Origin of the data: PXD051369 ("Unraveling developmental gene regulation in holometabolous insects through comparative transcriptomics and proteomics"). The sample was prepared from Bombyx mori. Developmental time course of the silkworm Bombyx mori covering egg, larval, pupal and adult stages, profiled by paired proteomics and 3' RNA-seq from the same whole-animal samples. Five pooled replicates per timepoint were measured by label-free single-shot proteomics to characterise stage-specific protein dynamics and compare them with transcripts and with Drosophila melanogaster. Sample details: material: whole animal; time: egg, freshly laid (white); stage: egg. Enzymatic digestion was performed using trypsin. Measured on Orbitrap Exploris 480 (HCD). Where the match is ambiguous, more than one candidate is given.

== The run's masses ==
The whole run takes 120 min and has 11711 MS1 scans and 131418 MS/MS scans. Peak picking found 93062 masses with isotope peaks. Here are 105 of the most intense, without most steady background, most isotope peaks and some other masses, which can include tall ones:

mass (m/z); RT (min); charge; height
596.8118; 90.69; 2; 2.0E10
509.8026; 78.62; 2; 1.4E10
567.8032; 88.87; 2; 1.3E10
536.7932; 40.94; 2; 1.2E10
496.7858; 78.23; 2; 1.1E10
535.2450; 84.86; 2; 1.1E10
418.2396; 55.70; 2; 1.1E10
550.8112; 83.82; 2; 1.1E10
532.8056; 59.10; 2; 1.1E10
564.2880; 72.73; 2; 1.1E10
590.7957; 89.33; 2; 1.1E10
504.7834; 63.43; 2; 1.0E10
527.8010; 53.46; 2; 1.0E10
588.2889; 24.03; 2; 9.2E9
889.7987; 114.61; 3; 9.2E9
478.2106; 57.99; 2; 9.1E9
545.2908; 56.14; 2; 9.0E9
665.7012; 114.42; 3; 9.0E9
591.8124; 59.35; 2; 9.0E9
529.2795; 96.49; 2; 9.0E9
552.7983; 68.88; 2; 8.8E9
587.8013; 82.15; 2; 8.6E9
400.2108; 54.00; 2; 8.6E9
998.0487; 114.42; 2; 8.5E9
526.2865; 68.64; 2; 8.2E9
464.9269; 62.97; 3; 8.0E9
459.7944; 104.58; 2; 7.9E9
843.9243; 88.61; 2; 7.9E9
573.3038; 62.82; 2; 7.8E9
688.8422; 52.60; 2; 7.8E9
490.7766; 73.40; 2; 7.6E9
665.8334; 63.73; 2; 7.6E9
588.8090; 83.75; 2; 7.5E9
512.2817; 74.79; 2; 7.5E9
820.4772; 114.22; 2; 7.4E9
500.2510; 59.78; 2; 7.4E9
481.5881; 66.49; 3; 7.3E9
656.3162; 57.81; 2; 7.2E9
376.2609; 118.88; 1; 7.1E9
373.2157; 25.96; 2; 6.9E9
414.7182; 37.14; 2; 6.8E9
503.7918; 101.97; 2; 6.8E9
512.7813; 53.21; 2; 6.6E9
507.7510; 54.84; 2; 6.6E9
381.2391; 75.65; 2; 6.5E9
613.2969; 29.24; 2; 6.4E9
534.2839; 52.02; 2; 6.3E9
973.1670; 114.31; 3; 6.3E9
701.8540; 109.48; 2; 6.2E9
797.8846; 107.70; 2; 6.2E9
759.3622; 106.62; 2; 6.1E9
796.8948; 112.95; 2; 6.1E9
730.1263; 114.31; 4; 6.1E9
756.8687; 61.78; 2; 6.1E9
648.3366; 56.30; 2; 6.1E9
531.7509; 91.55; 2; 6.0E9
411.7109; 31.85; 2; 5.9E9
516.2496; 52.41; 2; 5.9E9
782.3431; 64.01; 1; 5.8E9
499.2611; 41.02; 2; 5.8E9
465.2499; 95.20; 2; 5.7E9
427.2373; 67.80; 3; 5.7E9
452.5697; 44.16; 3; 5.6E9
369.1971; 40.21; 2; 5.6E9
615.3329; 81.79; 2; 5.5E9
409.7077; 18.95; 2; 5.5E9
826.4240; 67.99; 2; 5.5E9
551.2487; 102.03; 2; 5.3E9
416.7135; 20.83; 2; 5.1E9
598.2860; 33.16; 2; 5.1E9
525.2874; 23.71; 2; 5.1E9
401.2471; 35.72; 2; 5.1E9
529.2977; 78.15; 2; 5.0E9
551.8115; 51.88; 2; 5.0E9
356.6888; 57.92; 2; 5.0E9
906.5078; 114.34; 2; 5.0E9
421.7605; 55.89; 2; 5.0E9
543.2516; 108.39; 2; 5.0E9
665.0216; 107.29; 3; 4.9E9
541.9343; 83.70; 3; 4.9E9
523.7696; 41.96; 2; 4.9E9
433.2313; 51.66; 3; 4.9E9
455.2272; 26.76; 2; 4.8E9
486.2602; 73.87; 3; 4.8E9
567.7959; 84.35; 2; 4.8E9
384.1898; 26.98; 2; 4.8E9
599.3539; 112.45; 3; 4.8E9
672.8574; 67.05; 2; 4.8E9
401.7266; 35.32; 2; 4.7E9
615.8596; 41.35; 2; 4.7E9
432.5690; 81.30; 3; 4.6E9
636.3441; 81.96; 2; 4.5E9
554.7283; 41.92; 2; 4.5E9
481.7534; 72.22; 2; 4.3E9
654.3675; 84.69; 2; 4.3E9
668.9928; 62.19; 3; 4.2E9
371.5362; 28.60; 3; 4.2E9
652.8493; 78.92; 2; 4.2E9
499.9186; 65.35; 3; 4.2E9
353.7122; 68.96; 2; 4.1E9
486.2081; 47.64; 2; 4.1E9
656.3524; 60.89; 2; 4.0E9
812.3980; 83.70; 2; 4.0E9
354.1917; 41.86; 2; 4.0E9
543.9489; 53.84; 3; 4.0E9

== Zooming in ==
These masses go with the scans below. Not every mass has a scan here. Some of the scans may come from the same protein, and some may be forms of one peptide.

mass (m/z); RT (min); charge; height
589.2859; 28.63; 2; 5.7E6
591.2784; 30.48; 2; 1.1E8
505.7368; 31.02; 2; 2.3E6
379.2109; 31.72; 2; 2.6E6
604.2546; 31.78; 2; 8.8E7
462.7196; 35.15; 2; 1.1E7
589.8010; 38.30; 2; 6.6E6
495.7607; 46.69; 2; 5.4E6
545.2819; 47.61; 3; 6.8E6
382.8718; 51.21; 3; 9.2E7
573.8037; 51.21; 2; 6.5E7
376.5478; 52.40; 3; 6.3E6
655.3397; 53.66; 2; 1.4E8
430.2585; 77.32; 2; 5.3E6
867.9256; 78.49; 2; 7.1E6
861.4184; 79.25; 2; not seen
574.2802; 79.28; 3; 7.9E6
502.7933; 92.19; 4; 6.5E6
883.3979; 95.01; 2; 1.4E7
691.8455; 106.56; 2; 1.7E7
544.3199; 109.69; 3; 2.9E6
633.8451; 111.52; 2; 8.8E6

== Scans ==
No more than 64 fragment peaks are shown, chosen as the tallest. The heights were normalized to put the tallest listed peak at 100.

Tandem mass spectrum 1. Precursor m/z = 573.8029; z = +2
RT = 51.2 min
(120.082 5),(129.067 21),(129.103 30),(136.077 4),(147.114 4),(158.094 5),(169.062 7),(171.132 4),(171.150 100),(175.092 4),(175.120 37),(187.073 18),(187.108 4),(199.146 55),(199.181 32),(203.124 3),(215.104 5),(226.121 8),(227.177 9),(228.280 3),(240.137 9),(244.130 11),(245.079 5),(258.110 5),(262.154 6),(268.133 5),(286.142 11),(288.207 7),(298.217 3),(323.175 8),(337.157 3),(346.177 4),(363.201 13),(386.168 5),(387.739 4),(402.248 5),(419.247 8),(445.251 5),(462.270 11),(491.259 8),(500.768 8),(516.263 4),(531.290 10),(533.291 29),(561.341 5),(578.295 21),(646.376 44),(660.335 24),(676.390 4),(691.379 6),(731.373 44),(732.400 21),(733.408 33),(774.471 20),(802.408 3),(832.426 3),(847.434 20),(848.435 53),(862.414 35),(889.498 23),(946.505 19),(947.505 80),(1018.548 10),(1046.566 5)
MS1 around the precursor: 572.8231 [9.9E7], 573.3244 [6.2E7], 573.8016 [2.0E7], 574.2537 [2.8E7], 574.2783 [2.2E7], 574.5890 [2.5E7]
Peak assignments: 175.120 y1 +R; 288.207 y2 +I; 419.247 y3 +M; 533.291 y4 +N; 646.376 y5 +L; 774.471 y6 +K; 387.739 y6++; 889.498 y7 +D; 445.251 y7++; 1018.548 y8 +E; 129.067 b2 +GA; 258.110 b3 +E; 158.094 y1-NH3; 516.263 y4-NH3; 500.768 y8-H2O++
Candidate sequences:
  GAEDKLNMIR, 99%
Likely interfering peptide: EGVMAEENLR (2+), giving 187.073 b2; 286.142 b3; 402.248 y3; 531.290 y4; 660.335 y5; 731.373 y6; 862.414 y7

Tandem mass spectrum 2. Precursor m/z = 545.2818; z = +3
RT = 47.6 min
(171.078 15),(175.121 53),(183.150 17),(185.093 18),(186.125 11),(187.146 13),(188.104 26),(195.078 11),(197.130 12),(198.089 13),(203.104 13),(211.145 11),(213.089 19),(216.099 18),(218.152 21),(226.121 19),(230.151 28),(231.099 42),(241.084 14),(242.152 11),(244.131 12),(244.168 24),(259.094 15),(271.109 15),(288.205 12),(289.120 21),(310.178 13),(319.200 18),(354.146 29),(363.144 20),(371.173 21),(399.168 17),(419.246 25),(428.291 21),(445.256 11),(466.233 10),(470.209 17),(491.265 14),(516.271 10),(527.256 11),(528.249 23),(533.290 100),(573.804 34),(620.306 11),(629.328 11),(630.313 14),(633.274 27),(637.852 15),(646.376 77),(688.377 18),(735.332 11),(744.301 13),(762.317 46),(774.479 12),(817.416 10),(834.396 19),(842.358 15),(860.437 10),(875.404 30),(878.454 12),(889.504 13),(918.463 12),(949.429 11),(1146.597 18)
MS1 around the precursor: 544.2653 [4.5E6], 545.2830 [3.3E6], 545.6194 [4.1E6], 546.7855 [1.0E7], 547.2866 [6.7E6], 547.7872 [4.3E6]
Compared with scan 1, this peptide measures about 487.23 Da heavier. Shared peaks include scan 1's y1, y2, y3, y4, y5, y6, y7 and y7++.
Peak assignments: 175.121 y1 +R; 288.205 y2 +I; 419.246 y3 +M; 533.290 y4 +N; 646.376 y5 +L; 774.479 y6 +K; 889.504 y7 +D; 445.256 y7++; 1146.597 y10 +GAE; 573.804 y10++; 637.852 y11++ +K; 688.377 y12++ +T; 259.094 b2 +EE; 241.084 b2-H2O; 527.256 b5-H2O; 842.358 b8-H2O; 231.099 a2; 817.416 p++
Candidate sequences:
  EETKGAEDKLNMIR, 99%

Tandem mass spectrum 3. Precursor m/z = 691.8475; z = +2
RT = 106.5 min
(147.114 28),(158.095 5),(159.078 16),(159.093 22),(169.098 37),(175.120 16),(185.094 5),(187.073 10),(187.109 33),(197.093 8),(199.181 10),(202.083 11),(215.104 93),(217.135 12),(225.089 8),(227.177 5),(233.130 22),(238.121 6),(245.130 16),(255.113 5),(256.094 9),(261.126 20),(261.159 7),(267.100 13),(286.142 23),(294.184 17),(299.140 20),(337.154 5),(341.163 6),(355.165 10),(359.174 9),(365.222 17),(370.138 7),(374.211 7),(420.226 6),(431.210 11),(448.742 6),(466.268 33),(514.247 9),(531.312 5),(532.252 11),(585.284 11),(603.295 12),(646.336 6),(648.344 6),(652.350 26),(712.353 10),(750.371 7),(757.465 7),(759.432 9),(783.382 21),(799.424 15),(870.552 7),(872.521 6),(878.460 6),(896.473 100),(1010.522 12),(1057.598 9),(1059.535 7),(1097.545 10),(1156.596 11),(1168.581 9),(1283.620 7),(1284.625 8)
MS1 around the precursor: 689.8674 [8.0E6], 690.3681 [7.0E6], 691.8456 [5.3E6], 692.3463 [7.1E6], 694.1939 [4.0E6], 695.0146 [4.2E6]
Peak assignments: 147.114 y1 +K; 294.184 y2 +F; 365.222 y3 +A; 466.268 y4 +T; 652.350 y5 +W; 799.424 y6 +F; 896.473 y7 +P; 448.742 y7++; 1010.522 y8 +N; 1097.545 y9 +S; 1168.581 y10 +A; 1283.620 y11 +D; 215.104 b2 +VD; 286.142 b3 +A; 878.460 y7-H2O; 197.093 b2-H2O; 355.165 b4-H2O; 187.109 a2; 159.078 internal AS; 187.073 internal DA; 202.083 internal SN; 217.135 internal PF-CO; 245.130 internal PF; 359.174 internal NPF; 431.210 internal PFW; 603.295 internal PFWTA; 750.371 internal PFWTAF; 159.093 imm. W; 1284.625 y11 13C
Candidate sequences:
  VDASNPFWTAFK, 99%

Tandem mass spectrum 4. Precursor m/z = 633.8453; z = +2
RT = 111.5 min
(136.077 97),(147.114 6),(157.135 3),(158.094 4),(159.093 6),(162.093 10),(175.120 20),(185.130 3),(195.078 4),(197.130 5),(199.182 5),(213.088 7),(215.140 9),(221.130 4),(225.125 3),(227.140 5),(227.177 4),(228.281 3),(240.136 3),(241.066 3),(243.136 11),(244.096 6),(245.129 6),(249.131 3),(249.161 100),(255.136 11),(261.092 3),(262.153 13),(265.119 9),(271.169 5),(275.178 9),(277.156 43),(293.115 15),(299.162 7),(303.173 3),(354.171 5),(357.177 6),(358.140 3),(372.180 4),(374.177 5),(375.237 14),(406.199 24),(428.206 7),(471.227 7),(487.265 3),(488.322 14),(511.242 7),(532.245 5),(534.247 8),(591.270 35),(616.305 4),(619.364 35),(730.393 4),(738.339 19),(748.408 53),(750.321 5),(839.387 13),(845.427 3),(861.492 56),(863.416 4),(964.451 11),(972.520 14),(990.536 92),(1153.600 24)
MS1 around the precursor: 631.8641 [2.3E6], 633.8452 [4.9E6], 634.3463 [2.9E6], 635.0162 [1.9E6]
Peak assignments: 175.120 y1 +R; 262.153 y2 +S; 375.237 y3 +L; 488.322 y4 +L; 619.364 y5 +M; 748.408 y6 +E; 861.492 y7 +L; 990.536 y8 +E; 1153.600 y9 +Y; 277.156 b2 +LY; 406.199 b3 +E; 158.094 y1-NH3; 245.129 y2-NH3; 730.393 y6-H2O; 972.520 y8-H2O; 249.161 a2; 199.182 internal LL-CO; 215.140 internal EL-CO; 225.125 internal EL-H2O; 227.177 internal LL; 243.136 internal EL; 261.092 internal EM; 265.119 internal YE-CO; 293.115 internal YE; 354.171 internal ELE-H2O; 372.180 internal ELE; 374.177 internal LEM; 487.265 internal LEML; 136.077 imm. Y
Candidate sequences:
  LYELEMLLSR, 99%

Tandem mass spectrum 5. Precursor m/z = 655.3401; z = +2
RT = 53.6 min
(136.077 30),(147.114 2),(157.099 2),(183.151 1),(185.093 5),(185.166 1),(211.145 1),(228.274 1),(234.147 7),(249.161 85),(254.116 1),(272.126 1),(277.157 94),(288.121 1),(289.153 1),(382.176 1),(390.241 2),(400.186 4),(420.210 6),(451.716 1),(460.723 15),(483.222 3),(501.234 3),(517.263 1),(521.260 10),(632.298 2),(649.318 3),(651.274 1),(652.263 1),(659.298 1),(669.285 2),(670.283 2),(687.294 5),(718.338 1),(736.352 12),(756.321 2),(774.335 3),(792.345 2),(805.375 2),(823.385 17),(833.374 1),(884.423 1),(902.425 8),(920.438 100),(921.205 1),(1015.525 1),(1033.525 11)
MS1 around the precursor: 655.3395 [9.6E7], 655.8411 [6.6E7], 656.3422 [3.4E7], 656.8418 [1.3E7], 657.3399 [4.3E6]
Peak assignments: 147.114 y1 +K; 234.147 y2 +S; 420.210 y4 +GE; 521.260 y5 +T; 649.318 y6 +Q; 736.352 y7 +S; 823.385 y8 +S; 920.438 y9 +P; 460.723 y9++; 1033.525 y10 +I; 517.263 y10++; 277.157 b2 +YL; 390.241 b3 +I; 632.298 y6-NH3; 718.338 y7-H2O; 805.375 y8-H2O; 902.425 y9-H2O; 451.716 y9-H2O++; 249.161 a2; 157.099 internal PS-CO; 183.151 internal IP-CO; 185.093 internal PS; 211.145 internal IP; 254.116 internal PSS-H2O; 272.126 internal PSS; 288.121 internal TGE; 400.186 internal PSSQ; 501.234 internal PSSQT; 136.077 imm. Y
Candidate sequences:
  YLIPSSQTGESK, 99%

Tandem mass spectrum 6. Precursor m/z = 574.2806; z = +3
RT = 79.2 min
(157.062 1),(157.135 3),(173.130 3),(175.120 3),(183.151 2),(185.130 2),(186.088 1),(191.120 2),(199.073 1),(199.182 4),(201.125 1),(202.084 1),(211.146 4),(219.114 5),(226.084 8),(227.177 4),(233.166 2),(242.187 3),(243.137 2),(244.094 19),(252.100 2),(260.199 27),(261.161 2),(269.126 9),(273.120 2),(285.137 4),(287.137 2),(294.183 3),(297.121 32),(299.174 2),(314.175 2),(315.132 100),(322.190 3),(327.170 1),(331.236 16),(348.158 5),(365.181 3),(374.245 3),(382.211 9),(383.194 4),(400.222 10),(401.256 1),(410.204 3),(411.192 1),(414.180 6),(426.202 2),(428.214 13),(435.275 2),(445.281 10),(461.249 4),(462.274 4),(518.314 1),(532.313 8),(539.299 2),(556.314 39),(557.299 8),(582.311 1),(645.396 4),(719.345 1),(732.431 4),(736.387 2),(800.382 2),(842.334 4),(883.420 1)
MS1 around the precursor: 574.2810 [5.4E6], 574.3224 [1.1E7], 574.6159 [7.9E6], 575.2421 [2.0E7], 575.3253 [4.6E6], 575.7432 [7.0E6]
Peak assignments: 260.199 y2 +IK; 374.245 y3 +N; 532.313 y5 +AS; 645.396 y6 +L; 732.431 y7 +S; 285.137 b2 +FH; 414.180 b3 +E; 842.334 b7; 242.187 y2-H2O
Candidate sequences:
  FHEPSEDFSLASNIK, 90%

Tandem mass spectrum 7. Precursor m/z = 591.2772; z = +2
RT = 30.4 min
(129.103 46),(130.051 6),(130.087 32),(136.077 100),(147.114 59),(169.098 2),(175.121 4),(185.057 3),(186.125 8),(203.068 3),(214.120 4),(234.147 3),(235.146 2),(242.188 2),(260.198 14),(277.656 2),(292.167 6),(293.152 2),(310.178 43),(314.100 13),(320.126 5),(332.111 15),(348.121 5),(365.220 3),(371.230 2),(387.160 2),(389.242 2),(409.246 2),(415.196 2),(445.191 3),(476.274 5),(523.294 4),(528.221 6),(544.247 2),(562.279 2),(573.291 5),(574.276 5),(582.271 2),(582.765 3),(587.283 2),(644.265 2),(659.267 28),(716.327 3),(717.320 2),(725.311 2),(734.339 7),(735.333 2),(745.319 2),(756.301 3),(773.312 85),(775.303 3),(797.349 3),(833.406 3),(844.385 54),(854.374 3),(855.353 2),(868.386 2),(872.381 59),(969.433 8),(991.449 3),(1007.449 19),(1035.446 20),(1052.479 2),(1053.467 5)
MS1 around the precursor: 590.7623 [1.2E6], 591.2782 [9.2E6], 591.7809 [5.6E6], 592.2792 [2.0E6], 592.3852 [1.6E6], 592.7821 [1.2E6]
Peak assignments: 147.114 y1 +K; 310.178 y2 +Y; 409.246 y3 +V; 523.294 y4 +N; 130.051 b1 +(+42.01)-S; 415.196 b3 +ER; 659.267 b5 +ED; 773.312 b6 +N; 387.160 b6++; 872.381 b7 +V; 1035.446 b8 +Y; 129.103 y1-H2O; 130.087 y1-NH3; 292.167 y2-H2O; 293.152 y2-NH3; 854.374 b7-H2O; 855.353 b7-NH3; 745.319 a6; 844.385 a7; 1007.449 a8; 582.271 p-H2O++; 582.765 p-NH3++; 186.125 internal NV-CO; 214.120 internal NV; 136.077 imm. Y
Candidate sequences:
  (+42.01)-SEREDNVYK, 99%

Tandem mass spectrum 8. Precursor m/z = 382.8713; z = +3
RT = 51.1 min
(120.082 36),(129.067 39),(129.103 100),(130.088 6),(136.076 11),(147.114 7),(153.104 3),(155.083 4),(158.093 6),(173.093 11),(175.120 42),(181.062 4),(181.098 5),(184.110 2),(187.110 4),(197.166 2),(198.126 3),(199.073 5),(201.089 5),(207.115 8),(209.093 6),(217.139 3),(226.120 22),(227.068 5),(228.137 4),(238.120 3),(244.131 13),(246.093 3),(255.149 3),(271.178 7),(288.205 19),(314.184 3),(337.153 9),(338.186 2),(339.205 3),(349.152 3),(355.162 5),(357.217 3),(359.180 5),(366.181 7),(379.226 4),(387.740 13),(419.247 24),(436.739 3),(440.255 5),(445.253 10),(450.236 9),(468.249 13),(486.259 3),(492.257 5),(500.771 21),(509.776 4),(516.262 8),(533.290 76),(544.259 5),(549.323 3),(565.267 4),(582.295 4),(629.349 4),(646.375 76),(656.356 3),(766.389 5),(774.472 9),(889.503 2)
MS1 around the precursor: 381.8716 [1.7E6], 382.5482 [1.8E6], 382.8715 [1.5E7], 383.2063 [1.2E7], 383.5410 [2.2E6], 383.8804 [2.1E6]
Same neutral mass as scan 1, at another charge and at about the same time. Recurring here: that scan's y2, y3, y4, y5, y6, y6++, y7 and y7++.
Peak assignments: 175.120 y1 +R; 288.205 y2 +I; 419.247 y3 +M; 533.290 y4 +N; 646.375 y5 +L; 774.472 y6 +K; 387.740 y6++; 889.503 y7 +D; 445.253 y7++; 509.776 y8++ +E; 129.067 b2 +GA; 158.093 y1-NH3; 271.178 y2-NH3; 516.262 y4-NH3; 629.349 y5-NH3; 379.226 y6-NH3++; 436.739 y7-NH3++; 500.771 y8-H2O++; 173.093 internal AE-CO; 201.089 internal AE; 228.137 internal LN; 244.131 internal DK; 246.093 internal NM; 357.217 internal DKL; 359.180 internal LNM; 486.259 internal EDKL
Candidate sequences:
  GAEDKLNMIR, 99%

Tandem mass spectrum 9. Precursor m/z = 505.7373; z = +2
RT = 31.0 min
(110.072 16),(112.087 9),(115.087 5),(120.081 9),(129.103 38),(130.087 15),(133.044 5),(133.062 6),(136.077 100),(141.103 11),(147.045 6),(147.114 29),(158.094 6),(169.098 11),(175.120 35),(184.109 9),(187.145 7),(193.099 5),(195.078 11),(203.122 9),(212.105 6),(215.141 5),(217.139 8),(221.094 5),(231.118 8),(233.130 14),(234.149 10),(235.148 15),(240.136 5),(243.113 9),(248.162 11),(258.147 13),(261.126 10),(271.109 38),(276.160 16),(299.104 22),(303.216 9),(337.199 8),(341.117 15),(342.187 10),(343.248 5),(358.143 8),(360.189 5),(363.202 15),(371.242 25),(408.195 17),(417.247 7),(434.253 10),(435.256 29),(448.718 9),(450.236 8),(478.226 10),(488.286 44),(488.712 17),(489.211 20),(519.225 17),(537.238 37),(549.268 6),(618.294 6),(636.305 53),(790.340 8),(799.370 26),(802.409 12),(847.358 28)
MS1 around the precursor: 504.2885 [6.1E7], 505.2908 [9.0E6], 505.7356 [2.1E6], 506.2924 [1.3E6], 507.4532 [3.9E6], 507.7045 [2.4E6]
Peak assignments: 147.114 y1 +K; 248.162 y2 +T; 408.195 y3 +C(+57.02); 537.238 y4 +E; 636.305 y5 +V; 799.370 y6 +Y; 448.718 y7++ +P; 212.105 b2 +NP; 129.103 y1-H2O; 130.087 y1-NH3; 519.225 y4-H2O; 618.294 y5-H2O; 195.078 b2-NH3; 358.143 b3-NH3; 184.109 a2; 133.044 imm. C(cam); 136.077 imm. Y
Candidate sequences:
  NPYVEC(+57.02)TK, 99%

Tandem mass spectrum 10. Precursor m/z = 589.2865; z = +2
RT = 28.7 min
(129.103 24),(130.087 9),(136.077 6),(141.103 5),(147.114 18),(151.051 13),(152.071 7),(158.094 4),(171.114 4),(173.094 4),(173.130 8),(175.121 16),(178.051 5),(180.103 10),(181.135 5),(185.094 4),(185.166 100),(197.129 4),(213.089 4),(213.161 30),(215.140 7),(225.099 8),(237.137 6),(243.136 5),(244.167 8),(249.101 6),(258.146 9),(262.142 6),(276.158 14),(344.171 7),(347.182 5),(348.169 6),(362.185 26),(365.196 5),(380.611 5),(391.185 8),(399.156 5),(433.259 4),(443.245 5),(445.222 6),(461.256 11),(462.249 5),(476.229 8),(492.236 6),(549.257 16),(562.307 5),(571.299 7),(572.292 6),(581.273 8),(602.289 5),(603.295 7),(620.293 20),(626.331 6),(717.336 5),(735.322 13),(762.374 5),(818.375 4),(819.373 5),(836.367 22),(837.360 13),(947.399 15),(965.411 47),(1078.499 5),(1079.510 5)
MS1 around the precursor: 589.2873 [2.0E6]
Peak assignments: 147.114 y1 +K; 276.158 y2 +E; 391.185 y3 +D; 492.236 y4 +T; 549.257 y5 +G; 620.293 y6 +A; 735.322 y7 +D; 836.367 y8 +T; 965.411 y9 +E; 1078.499 y10 +I; 213.161 b2 +VI; 129.103 y1-H2O; 130.087 y1-NH3; 258.146 y2-H2O; 602.289 y6-H2O; 947.399 y9-H2O; 185.166 a2; 215.140 internal IE-CO; 243.136 internal IE; 1079.510 y10 13C
Candidate sequences:
  VIETDAGTDEK, 99%

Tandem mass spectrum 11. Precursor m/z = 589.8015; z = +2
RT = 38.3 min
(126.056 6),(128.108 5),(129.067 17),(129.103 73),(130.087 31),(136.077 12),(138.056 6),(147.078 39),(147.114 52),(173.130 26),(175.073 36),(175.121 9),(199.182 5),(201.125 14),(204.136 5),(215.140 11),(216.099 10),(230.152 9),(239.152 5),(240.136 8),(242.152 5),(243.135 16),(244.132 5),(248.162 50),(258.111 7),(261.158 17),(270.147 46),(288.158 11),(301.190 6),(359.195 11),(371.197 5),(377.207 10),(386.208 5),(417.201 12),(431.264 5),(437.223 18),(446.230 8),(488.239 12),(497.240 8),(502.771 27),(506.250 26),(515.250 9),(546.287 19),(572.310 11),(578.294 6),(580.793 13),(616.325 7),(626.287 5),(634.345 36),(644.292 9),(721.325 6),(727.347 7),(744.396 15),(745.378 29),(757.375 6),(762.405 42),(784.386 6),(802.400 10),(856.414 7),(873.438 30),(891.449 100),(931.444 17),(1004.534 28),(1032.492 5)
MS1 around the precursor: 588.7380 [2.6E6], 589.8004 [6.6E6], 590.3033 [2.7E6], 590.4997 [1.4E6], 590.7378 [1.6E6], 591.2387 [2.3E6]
Peak assignments: 147.114 y1 +K; 248.162 y2 +T; 377.207 y3 +E; 506.250 y4 +E; 634.345 y5 +K; 762.405 y6 +Q; 891.449 y7 +E; 446.230 y7++; 1004.534 y8 +I; 502.771 y8++; 546.287 y9++ +S; 175.073 b2 +SS; 288.158 b3 +I; 417.201 b4 +E; 802.400 b7 +QKE; 931.444 b8 +E; 1032.492 b9 +T; 129.103 y1-H2O; 130.087 y1-NH3; 230.152 y2-H2O; 359.195 y3-H2O; 488.239 y4-H2O; 744.396 y6-H2O; 745.378 y6-NH3; 873.438 y7-H2O; 437.223 y7-H2O++; 270.147 b3-H2O; 784.386 b7-H2O; 147.078 a2; 580.793 p-H2O++; 173.130 internal SI-CO; 201.125 internal SI; 215.140 internal IE-CO; 243.135 internal IE; 258.111 internal EQ; 371.197 internal IEQ; 386.208 internal EQK; 515.250 internal EQKE
Candidate sequences:
  SSIEQKEETK, 99%

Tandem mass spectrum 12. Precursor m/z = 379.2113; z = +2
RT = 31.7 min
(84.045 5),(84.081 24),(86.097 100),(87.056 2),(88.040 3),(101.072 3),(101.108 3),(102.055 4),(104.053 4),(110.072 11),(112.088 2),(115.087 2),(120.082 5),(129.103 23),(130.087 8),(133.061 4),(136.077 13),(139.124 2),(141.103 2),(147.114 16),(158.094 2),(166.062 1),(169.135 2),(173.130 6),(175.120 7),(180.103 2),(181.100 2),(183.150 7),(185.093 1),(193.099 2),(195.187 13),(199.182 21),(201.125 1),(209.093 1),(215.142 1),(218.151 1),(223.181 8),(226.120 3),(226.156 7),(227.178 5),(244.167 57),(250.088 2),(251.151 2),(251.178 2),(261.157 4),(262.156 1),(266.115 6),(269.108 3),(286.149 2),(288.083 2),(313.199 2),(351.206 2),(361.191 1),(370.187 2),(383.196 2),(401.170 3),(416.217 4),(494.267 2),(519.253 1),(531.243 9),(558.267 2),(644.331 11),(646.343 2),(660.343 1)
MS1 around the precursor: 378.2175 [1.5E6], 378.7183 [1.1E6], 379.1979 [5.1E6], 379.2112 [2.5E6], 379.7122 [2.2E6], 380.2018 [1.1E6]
Peak assignments: 147.114 y1 +K; 244.167 y2 +P; 416.217 y4 +GD; 531.243 y5 +D; 644.331 y6 +L; 227.178 b2 +IL; 129.103 y1-H2O; 130.087 y1-NH3; 226.156 y2-H2O; 199.182 a2; 288.083 internal DGD; 401.170 internal LDGD; 84.081 imm. K-NH3; 86.097 imm. L/I; 88.040 imm. D; 101.108 imm. K
Candidate sequences:
  ILDGDPK, 98%

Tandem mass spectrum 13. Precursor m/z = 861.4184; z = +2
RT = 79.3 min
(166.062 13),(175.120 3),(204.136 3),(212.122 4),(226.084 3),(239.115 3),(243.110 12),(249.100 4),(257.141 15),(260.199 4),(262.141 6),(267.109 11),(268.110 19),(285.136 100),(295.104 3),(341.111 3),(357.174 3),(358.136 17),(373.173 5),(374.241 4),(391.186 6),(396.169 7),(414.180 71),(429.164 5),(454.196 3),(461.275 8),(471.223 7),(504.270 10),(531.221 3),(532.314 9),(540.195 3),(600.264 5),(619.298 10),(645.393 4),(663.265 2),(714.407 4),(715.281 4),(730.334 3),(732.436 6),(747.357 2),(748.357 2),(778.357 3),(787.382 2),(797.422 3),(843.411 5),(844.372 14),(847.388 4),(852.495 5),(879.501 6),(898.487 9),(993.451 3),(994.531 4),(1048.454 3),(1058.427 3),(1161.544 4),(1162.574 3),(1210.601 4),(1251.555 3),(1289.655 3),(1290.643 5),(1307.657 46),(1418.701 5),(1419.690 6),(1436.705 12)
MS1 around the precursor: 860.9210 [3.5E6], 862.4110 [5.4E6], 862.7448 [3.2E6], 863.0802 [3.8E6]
Peak assignments: 260.199 y2 +IK; 374.241 y3 +N; 461.275 y4 +S; 532.314 y5 +A; 645.393 y6 +L; 732.436 y7 +S; 879.501 y8 +F; 994.531 y9 +D; 1210.601 y11 +SE; 1307.657 y12 +P; 1436.705 y13 +E; 787.382 y14++ +H; 285.136 b2 +FH; 414.180 b3 +E; 1289.655 y12-H2O; 1290.643 y12-NH3; 1418.701 y13-H2O; 1419.690 y13-NH3; 396.169 b3-H2O; 1058.427 b9-H2O; 257.141 a2; 239.115 internal HE-CO; 249.100 internal HE-H2O; 267.109 internal HE; 429.164 internal PSED; 663.265 internal PSEDFS
Candidate sequences:
  FHEPSEDFSLASNIK at M+1, 99%

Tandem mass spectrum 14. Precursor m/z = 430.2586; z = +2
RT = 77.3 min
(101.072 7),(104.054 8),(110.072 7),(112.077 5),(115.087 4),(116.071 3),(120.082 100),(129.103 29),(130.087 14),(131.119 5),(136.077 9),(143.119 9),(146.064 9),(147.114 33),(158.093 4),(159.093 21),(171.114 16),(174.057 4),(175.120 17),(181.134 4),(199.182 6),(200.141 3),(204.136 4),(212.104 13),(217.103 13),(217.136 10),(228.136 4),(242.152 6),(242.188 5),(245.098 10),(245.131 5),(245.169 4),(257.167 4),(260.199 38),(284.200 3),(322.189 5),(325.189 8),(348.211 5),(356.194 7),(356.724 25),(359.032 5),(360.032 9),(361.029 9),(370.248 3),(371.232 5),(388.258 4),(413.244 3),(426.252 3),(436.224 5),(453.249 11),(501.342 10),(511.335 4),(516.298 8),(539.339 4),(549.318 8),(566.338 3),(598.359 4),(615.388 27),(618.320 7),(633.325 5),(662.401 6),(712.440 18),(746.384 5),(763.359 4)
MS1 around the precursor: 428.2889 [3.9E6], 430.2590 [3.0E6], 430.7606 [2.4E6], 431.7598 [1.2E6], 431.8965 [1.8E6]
Peak assignments: 147.114 y1 +K; 260.199 y2 +I; 388.258 y3 +Q; 501.342 y4 +L; 615.388 y5 +N; 712.440 y6 +P; 356.724 y6++; 245.131 b2 +FP; 129.103 y1-H2O; 130.087 y1-NH3; 242.188 y2-H2O; 370.248 y3-H2O; 371.232 y3-NH3; 598.359 y5-NH3; 348.211 y6-NH3++; 217.136 a2; 200.141 internal NL-CO; 212.104 internal PN; 228.136 internal NL; 242.152 internal LQ; 325.189 internal PNL; 356.194 internal NLQ; 453.249 internal PNLQ; 566.338 internal PNLQI; 101.072 imm. Q; 120.082 imm. F
Candidate sequences:
  FPNLQIK, 99%

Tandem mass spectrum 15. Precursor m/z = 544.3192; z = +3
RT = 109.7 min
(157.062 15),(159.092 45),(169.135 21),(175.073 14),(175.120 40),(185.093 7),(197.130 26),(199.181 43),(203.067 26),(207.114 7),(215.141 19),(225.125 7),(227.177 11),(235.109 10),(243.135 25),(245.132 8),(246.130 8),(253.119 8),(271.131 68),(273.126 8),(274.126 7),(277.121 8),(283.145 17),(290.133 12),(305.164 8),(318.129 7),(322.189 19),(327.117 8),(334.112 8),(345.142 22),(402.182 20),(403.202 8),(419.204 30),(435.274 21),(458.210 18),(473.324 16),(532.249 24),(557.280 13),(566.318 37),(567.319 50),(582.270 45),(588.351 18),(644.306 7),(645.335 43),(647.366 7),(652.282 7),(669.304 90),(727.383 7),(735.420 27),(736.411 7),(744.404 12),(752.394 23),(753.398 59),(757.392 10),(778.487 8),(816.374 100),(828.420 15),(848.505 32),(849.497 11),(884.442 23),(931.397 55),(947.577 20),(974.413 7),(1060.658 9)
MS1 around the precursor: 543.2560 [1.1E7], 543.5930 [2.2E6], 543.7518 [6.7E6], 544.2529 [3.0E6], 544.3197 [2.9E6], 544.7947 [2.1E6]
Peak assignments: 175.120 y1 +R; 473.324 y4 +GLK; 588.351 y5 +D; 735.420 y6 +F; 848.505 y7 +L; 947.577 y8 +V; 1060.658 y9 +L; 227.177 b2 +LL; 199.181 a2
Candidate sequences:
  LLPSC(+57.02)LVLFDGLKR, 99%
Likely interfering peptide: SDMWMIFR (2+), giving 203.067 b2; 322.189 y2; 334.112 b3; 435.274 y3; 566.318 y4; 752.394 y5

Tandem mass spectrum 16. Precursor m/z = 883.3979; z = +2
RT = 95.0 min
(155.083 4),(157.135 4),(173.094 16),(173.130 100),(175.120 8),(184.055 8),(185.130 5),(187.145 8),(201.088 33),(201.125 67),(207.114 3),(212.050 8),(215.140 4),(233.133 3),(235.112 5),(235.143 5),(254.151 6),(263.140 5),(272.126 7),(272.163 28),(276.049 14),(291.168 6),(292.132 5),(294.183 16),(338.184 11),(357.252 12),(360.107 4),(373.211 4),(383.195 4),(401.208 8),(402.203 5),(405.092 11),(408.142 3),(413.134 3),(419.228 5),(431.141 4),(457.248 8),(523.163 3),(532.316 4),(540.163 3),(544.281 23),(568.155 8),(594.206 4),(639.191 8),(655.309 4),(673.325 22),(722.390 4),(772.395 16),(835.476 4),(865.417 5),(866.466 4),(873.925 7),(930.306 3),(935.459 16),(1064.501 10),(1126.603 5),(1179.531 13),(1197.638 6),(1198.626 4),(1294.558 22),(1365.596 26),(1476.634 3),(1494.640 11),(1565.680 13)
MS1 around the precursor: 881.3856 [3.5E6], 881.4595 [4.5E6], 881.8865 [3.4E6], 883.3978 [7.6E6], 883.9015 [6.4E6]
Peak assignments: 294.183 y2 +FK; 457.248 y3 +Y; 544.281 y4 +S; 673.325 y5 +E; 772.395 y6 +V; 935.459 y7 +Y; 1064.501 y8 +E; 1179.531 y9 +D; 1294.558 y10 +D; 1365.596 y11 +A; 1494.640 y12 +E; 1565.680 y13 +A; 201.125 b2 +SL; 272.163 b3 +A; 401.208 b4 +E; 655.309 y5-H2O; 1476.634 y12-H2O; 254.151 b3-H2O; 383.195 b4-H2O; 173.130 a2; 373.211 a4; 157.135 internal LA-CO; 173.094 internal AE-CO; 185.130 internal LA; 201.088 internal AE; 263.140 internal YV; 272.126 internal AEA; 360.107 internal DDE; 408.142 internal DEY; 431.141 internal EADD
Candidate sequences:
  SLAEADDEYVESYFK, 99%

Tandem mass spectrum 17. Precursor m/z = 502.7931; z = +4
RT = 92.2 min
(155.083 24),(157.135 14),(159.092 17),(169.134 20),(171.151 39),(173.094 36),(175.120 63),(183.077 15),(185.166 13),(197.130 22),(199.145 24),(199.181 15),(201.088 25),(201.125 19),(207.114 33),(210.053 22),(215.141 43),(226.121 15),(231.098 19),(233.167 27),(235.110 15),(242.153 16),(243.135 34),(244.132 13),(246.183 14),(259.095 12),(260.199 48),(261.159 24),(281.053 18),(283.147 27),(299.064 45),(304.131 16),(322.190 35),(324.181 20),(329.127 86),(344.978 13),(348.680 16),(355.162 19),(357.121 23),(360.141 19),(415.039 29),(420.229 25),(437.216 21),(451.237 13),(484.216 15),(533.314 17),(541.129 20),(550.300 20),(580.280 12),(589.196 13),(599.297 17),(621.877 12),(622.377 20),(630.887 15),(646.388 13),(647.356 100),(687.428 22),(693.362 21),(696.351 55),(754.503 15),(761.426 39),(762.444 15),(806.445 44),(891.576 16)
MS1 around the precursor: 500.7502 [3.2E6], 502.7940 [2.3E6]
Peak assignments: 246.183 y2 +VK; 233.167 y6+++; 754.503 y7 +G; 630.887 y11++; 687.428 y12++ +I; 201.088 b2 +EA; 622.377 y11-NH3++; 183.077 b2-H2O; 173.094 a2
Candidate sequences:
  EALSSFIQQIHGRPVVVK, 90%

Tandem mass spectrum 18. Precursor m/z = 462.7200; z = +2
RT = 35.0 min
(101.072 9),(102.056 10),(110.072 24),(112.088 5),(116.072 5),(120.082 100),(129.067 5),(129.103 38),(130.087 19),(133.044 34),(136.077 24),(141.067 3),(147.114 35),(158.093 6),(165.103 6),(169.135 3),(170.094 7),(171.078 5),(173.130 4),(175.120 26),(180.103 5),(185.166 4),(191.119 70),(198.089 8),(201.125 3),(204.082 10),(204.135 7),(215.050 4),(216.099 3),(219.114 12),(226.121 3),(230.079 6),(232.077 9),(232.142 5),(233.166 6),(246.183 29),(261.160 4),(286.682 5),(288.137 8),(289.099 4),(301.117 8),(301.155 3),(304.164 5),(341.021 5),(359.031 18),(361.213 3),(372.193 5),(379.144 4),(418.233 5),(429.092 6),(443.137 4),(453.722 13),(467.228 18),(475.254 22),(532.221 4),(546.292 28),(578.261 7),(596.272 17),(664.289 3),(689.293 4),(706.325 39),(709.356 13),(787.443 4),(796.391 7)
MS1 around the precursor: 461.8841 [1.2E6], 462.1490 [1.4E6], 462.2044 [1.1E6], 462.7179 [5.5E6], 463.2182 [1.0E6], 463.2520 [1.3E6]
Peak assignments: 147.114 y1 +K; 246.183 y2 +V; 361.213 y3 +D; 418.233 y4 +G; 475.254 y5 +G; 546.292 y6 +A; 706.325 y7 +C(+57.02); 219.114 b2 +AF; 379.144 b3 +C(+57.02); 129.103 y1-H2O; 130.087 y1-NH3; 689.293 y7-NH3; 191.119 a2; 101.072 internal AG-CO; 129.067 internal AG; 204.082 internal C(+57.02)A-CO; 230.079 internal GGD; 232.077 internal C(+57.02)A; 289.099 internal C(+57.02)AG; 301.117 internal AGGD; 120.082 imm. F; 133.044 imm. C(cam)
Candidate sequences:
  AFC(+57.02)AGGDVK, 99%

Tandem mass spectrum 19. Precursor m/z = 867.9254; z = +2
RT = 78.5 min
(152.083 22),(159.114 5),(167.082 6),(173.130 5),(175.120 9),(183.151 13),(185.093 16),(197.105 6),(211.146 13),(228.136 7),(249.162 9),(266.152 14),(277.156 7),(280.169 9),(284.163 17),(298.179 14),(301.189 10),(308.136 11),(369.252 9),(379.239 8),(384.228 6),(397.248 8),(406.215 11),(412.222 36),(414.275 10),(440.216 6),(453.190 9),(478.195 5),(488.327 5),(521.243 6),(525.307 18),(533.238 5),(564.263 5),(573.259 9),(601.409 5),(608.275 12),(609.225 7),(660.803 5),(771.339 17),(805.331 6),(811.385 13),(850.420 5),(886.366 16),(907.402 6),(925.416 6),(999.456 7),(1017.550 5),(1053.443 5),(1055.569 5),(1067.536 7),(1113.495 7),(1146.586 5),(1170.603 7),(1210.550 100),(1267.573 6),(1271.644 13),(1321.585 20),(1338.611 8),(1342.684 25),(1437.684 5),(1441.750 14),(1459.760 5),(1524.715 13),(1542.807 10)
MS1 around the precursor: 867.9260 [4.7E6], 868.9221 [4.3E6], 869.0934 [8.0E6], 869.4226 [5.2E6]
Peak assignments: 406.215 y3 +C(+57.02)VK; 521.243 y4 +D; 608.275 y5 +S; 771.339 y6 +Y; 886.366 y7 +D; 999.456 y8 +I; 1113.495 y9 +N; 1210.550 y10 +P; 1338.611 y11 +Q; 1437.684 y12 +V; 1524.715 y13 +S; 811.385 y14++ +P; 211.146 b2 +IP; 298.179 b3 +S; 397.248 b4 +V; 525.307 b5 +Q; 1321.585 y11-NH3; 660.803 y11-H2O++; 280.169 b3-H2O; 379.239 b4-H2O; 183.151 a2; 369.252 a4; 167.082 internal PS-H2O; 185.093 internal PS; 228.136 internal VQ; 266.152 internal PSV-H2O; 284.163 internal PSV; 412.222 internal PSVQ; 440.216 internal PNID
Candidate sequences:
  IPSVQPNIDYSDC(+57.02)VK, 99%

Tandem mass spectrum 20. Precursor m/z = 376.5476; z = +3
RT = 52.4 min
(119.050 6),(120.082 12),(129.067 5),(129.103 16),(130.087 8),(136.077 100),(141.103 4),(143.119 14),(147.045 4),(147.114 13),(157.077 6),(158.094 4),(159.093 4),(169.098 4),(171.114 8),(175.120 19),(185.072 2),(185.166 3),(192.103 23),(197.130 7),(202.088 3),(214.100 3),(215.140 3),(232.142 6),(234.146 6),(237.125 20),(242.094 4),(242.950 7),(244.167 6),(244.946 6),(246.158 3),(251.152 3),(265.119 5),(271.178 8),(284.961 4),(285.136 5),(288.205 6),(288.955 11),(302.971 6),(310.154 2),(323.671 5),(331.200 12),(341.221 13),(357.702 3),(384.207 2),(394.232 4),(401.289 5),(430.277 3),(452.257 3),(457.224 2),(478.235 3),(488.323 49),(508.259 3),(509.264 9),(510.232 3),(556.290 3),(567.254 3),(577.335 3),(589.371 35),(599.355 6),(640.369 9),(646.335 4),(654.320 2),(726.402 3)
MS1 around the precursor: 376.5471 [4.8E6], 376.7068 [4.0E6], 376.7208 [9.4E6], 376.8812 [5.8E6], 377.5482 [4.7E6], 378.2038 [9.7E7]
Peak assignments: 147.114 y1 +K; 234.146 y2 +S; 331.200 y3 +P; 577.335 y5 +FV; 357.702 y6++ +H; 129.067 b2 +AG; 129.103 y1-H2O; 130.087 y1-NH3; 120.082 imm. F
Candidate sequences:
  AGIATHFVPSK, 90%

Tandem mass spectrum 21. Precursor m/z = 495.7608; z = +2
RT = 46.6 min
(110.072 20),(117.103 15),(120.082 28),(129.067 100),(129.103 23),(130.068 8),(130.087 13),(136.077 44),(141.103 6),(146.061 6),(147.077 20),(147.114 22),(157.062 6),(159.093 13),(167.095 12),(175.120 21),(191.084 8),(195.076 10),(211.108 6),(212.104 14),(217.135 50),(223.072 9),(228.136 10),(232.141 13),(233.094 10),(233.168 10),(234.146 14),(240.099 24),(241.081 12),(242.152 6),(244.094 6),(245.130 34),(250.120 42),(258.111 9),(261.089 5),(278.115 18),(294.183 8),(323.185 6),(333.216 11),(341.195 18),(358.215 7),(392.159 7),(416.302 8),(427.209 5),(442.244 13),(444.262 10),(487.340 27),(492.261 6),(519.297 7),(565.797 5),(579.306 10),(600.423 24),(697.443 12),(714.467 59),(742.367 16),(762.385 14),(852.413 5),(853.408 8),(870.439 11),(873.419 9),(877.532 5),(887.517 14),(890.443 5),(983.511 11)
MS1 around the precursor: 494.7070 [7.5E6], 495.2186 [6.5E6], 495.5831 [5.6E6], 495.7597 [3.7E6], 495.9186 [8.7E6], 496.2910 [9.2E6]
Peak assignments: 147.114 y1 +K; 333.216 y3 +SV; 519.297 y4 +W; 762.385 y6 +NE; 890.443 y7 +Q; 228.136 b2 +VQ; 129.103 y1-H2O; 130.087 y1-NH3; 873.419 y7-NH3; 211.108 b2-NH3; 159.093 imm. W
Candidate sequences:
  VQNEWSVK at M+1, 80%

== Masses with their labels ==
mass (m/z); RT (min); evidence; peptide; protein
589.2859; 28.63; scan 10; VIETDAGTDEK; Importin N-terminal domain-containing protein (A0A8R2C974)
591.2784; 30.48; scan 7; (+42.01)-SEREDNVYK; 14-3-3 protein epsilon (Q1HPT4)
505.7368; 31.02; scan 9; NPYVEC(+57.02)TK; N-acyl-aliphatic-L-amino acid amidohydrolase (A0A8R2DM68)
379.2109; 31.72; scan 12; ILDGDPK; N-acyl-aliphatic-L-amino acid amidohydrolase (A0A8R2DM68)
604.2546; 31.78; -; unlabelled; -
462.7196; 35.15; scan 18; AFC(+57.02)AGGDVK; 3-hydroxyisobutyryl-CoA hydrolase, mitochondrial (A0A8R2QV38)
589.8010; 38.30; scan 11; SSIEQKEETK; 14-3-3 protein epsilon (Q1HPT4)
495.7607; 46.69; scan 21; VQNEWSVK at M+1 (uncertain); 3-hydroxyisobutyryl-CoA hydrolase, mitochondrial (A0A8R2QV38), if the peptide is right
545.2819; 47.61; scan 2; EETKGAEDKLNMIR; 14-3-3 protein epsilon (Q1HPT4)
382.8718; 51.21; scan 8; GAEDKLNMIR; 14-3-3 protein epsilon (Q1HPT4)
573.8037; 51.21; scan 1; GAEDKLNMIR; 14-3-3 protein epsilon (Q1HPT4)
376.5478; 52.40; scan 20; AGIATHFVPSK; 3-hydroxyisobutyryl-CoA hydrolase, mitochondrial (A0A8R2QV38)
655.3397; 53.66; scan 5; YLIPSSQTGESK; 14-3-3 protein epsilon (Q1HPT4)
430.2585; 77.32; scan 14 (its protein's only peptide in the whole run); FPNLQIK; Selenoprotein F (A0A8R1WL19) (rests on one peptide)
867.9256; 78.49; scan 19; IPSVQPNIDYSDC(+57.02)VK; N-acyl-aliphatic-L-amino acid amidohydrolase (A0A8R2DM68)
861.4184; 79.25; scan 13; FHEPSEDFSLASNIK at M+1; 3-hydroxyisobutyryl-CoA hydrolase, mitochondrial (A0A8R2QV38)
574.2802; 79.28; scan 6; FHEPSEDFSLASNIK; 3-hydroxyisobutyryl-CoA hydrolase, mitochondrial (A0A8R2QV38)
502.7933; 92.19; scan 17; EALSSFIQQIHGRPVVVK; U6 snRNA-associated Sm-like protein LSm6 (A0A8R2AQB2)
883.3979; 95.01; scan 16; SLAEADDEYVESYFK; 3-hydroxyisobutyryl-CoA hydrolase, mitochondrial (A0A8R2QV38)
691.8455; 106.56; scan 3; VDASNPFWTAFK; N-acyl-aliphatic-L-amino acid amidohydrolase (A0A8R2DM68)
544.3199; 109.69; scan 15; LLPSC(+57.02)LVLFDGLKR; Importin N-terminal domain-containing protein (A0A8R2C974)
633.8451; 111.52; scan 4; LYELEMLLSR; 3-hydroxyisobutyryl-CoA hydrolase, mitochondrial (A0A8R2QV38)

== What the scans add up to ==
- Scans 1, 2, 5, 7, 8 and 11: 5 peptides of 14-3-3 protein epsilon (778465, Q1HPT4). These scans cover residues 2-10, 67-86 and 110-121 of its 262 residues.
- Scans 3, 9, 12 and 19: 4 peptides of N-acyl-aliphatic-L-amino acid amidohydrolase (A0A8R2DM68). These scans cover residues 52-66, 266-272 and 339-358 of its 431 residues.
- Scans 4, 6, 13, 16, 18 and 20: 5 peptides of 3-hydroxyisobutyryl-CoA hydrolase, mitochondrial (A0A8R2QV38). These scans cover residues 79-87, 191-201, 203-212, 226-240 and 337-351 of its 366 residues. Scan 21 may belong here too.
- Scans 10 and 15: 2 peptides of Importin N-terminal domain-containing protein (A0A8R2C974). These scans cover residues 593-603 and 859-872 of its 1050 residues.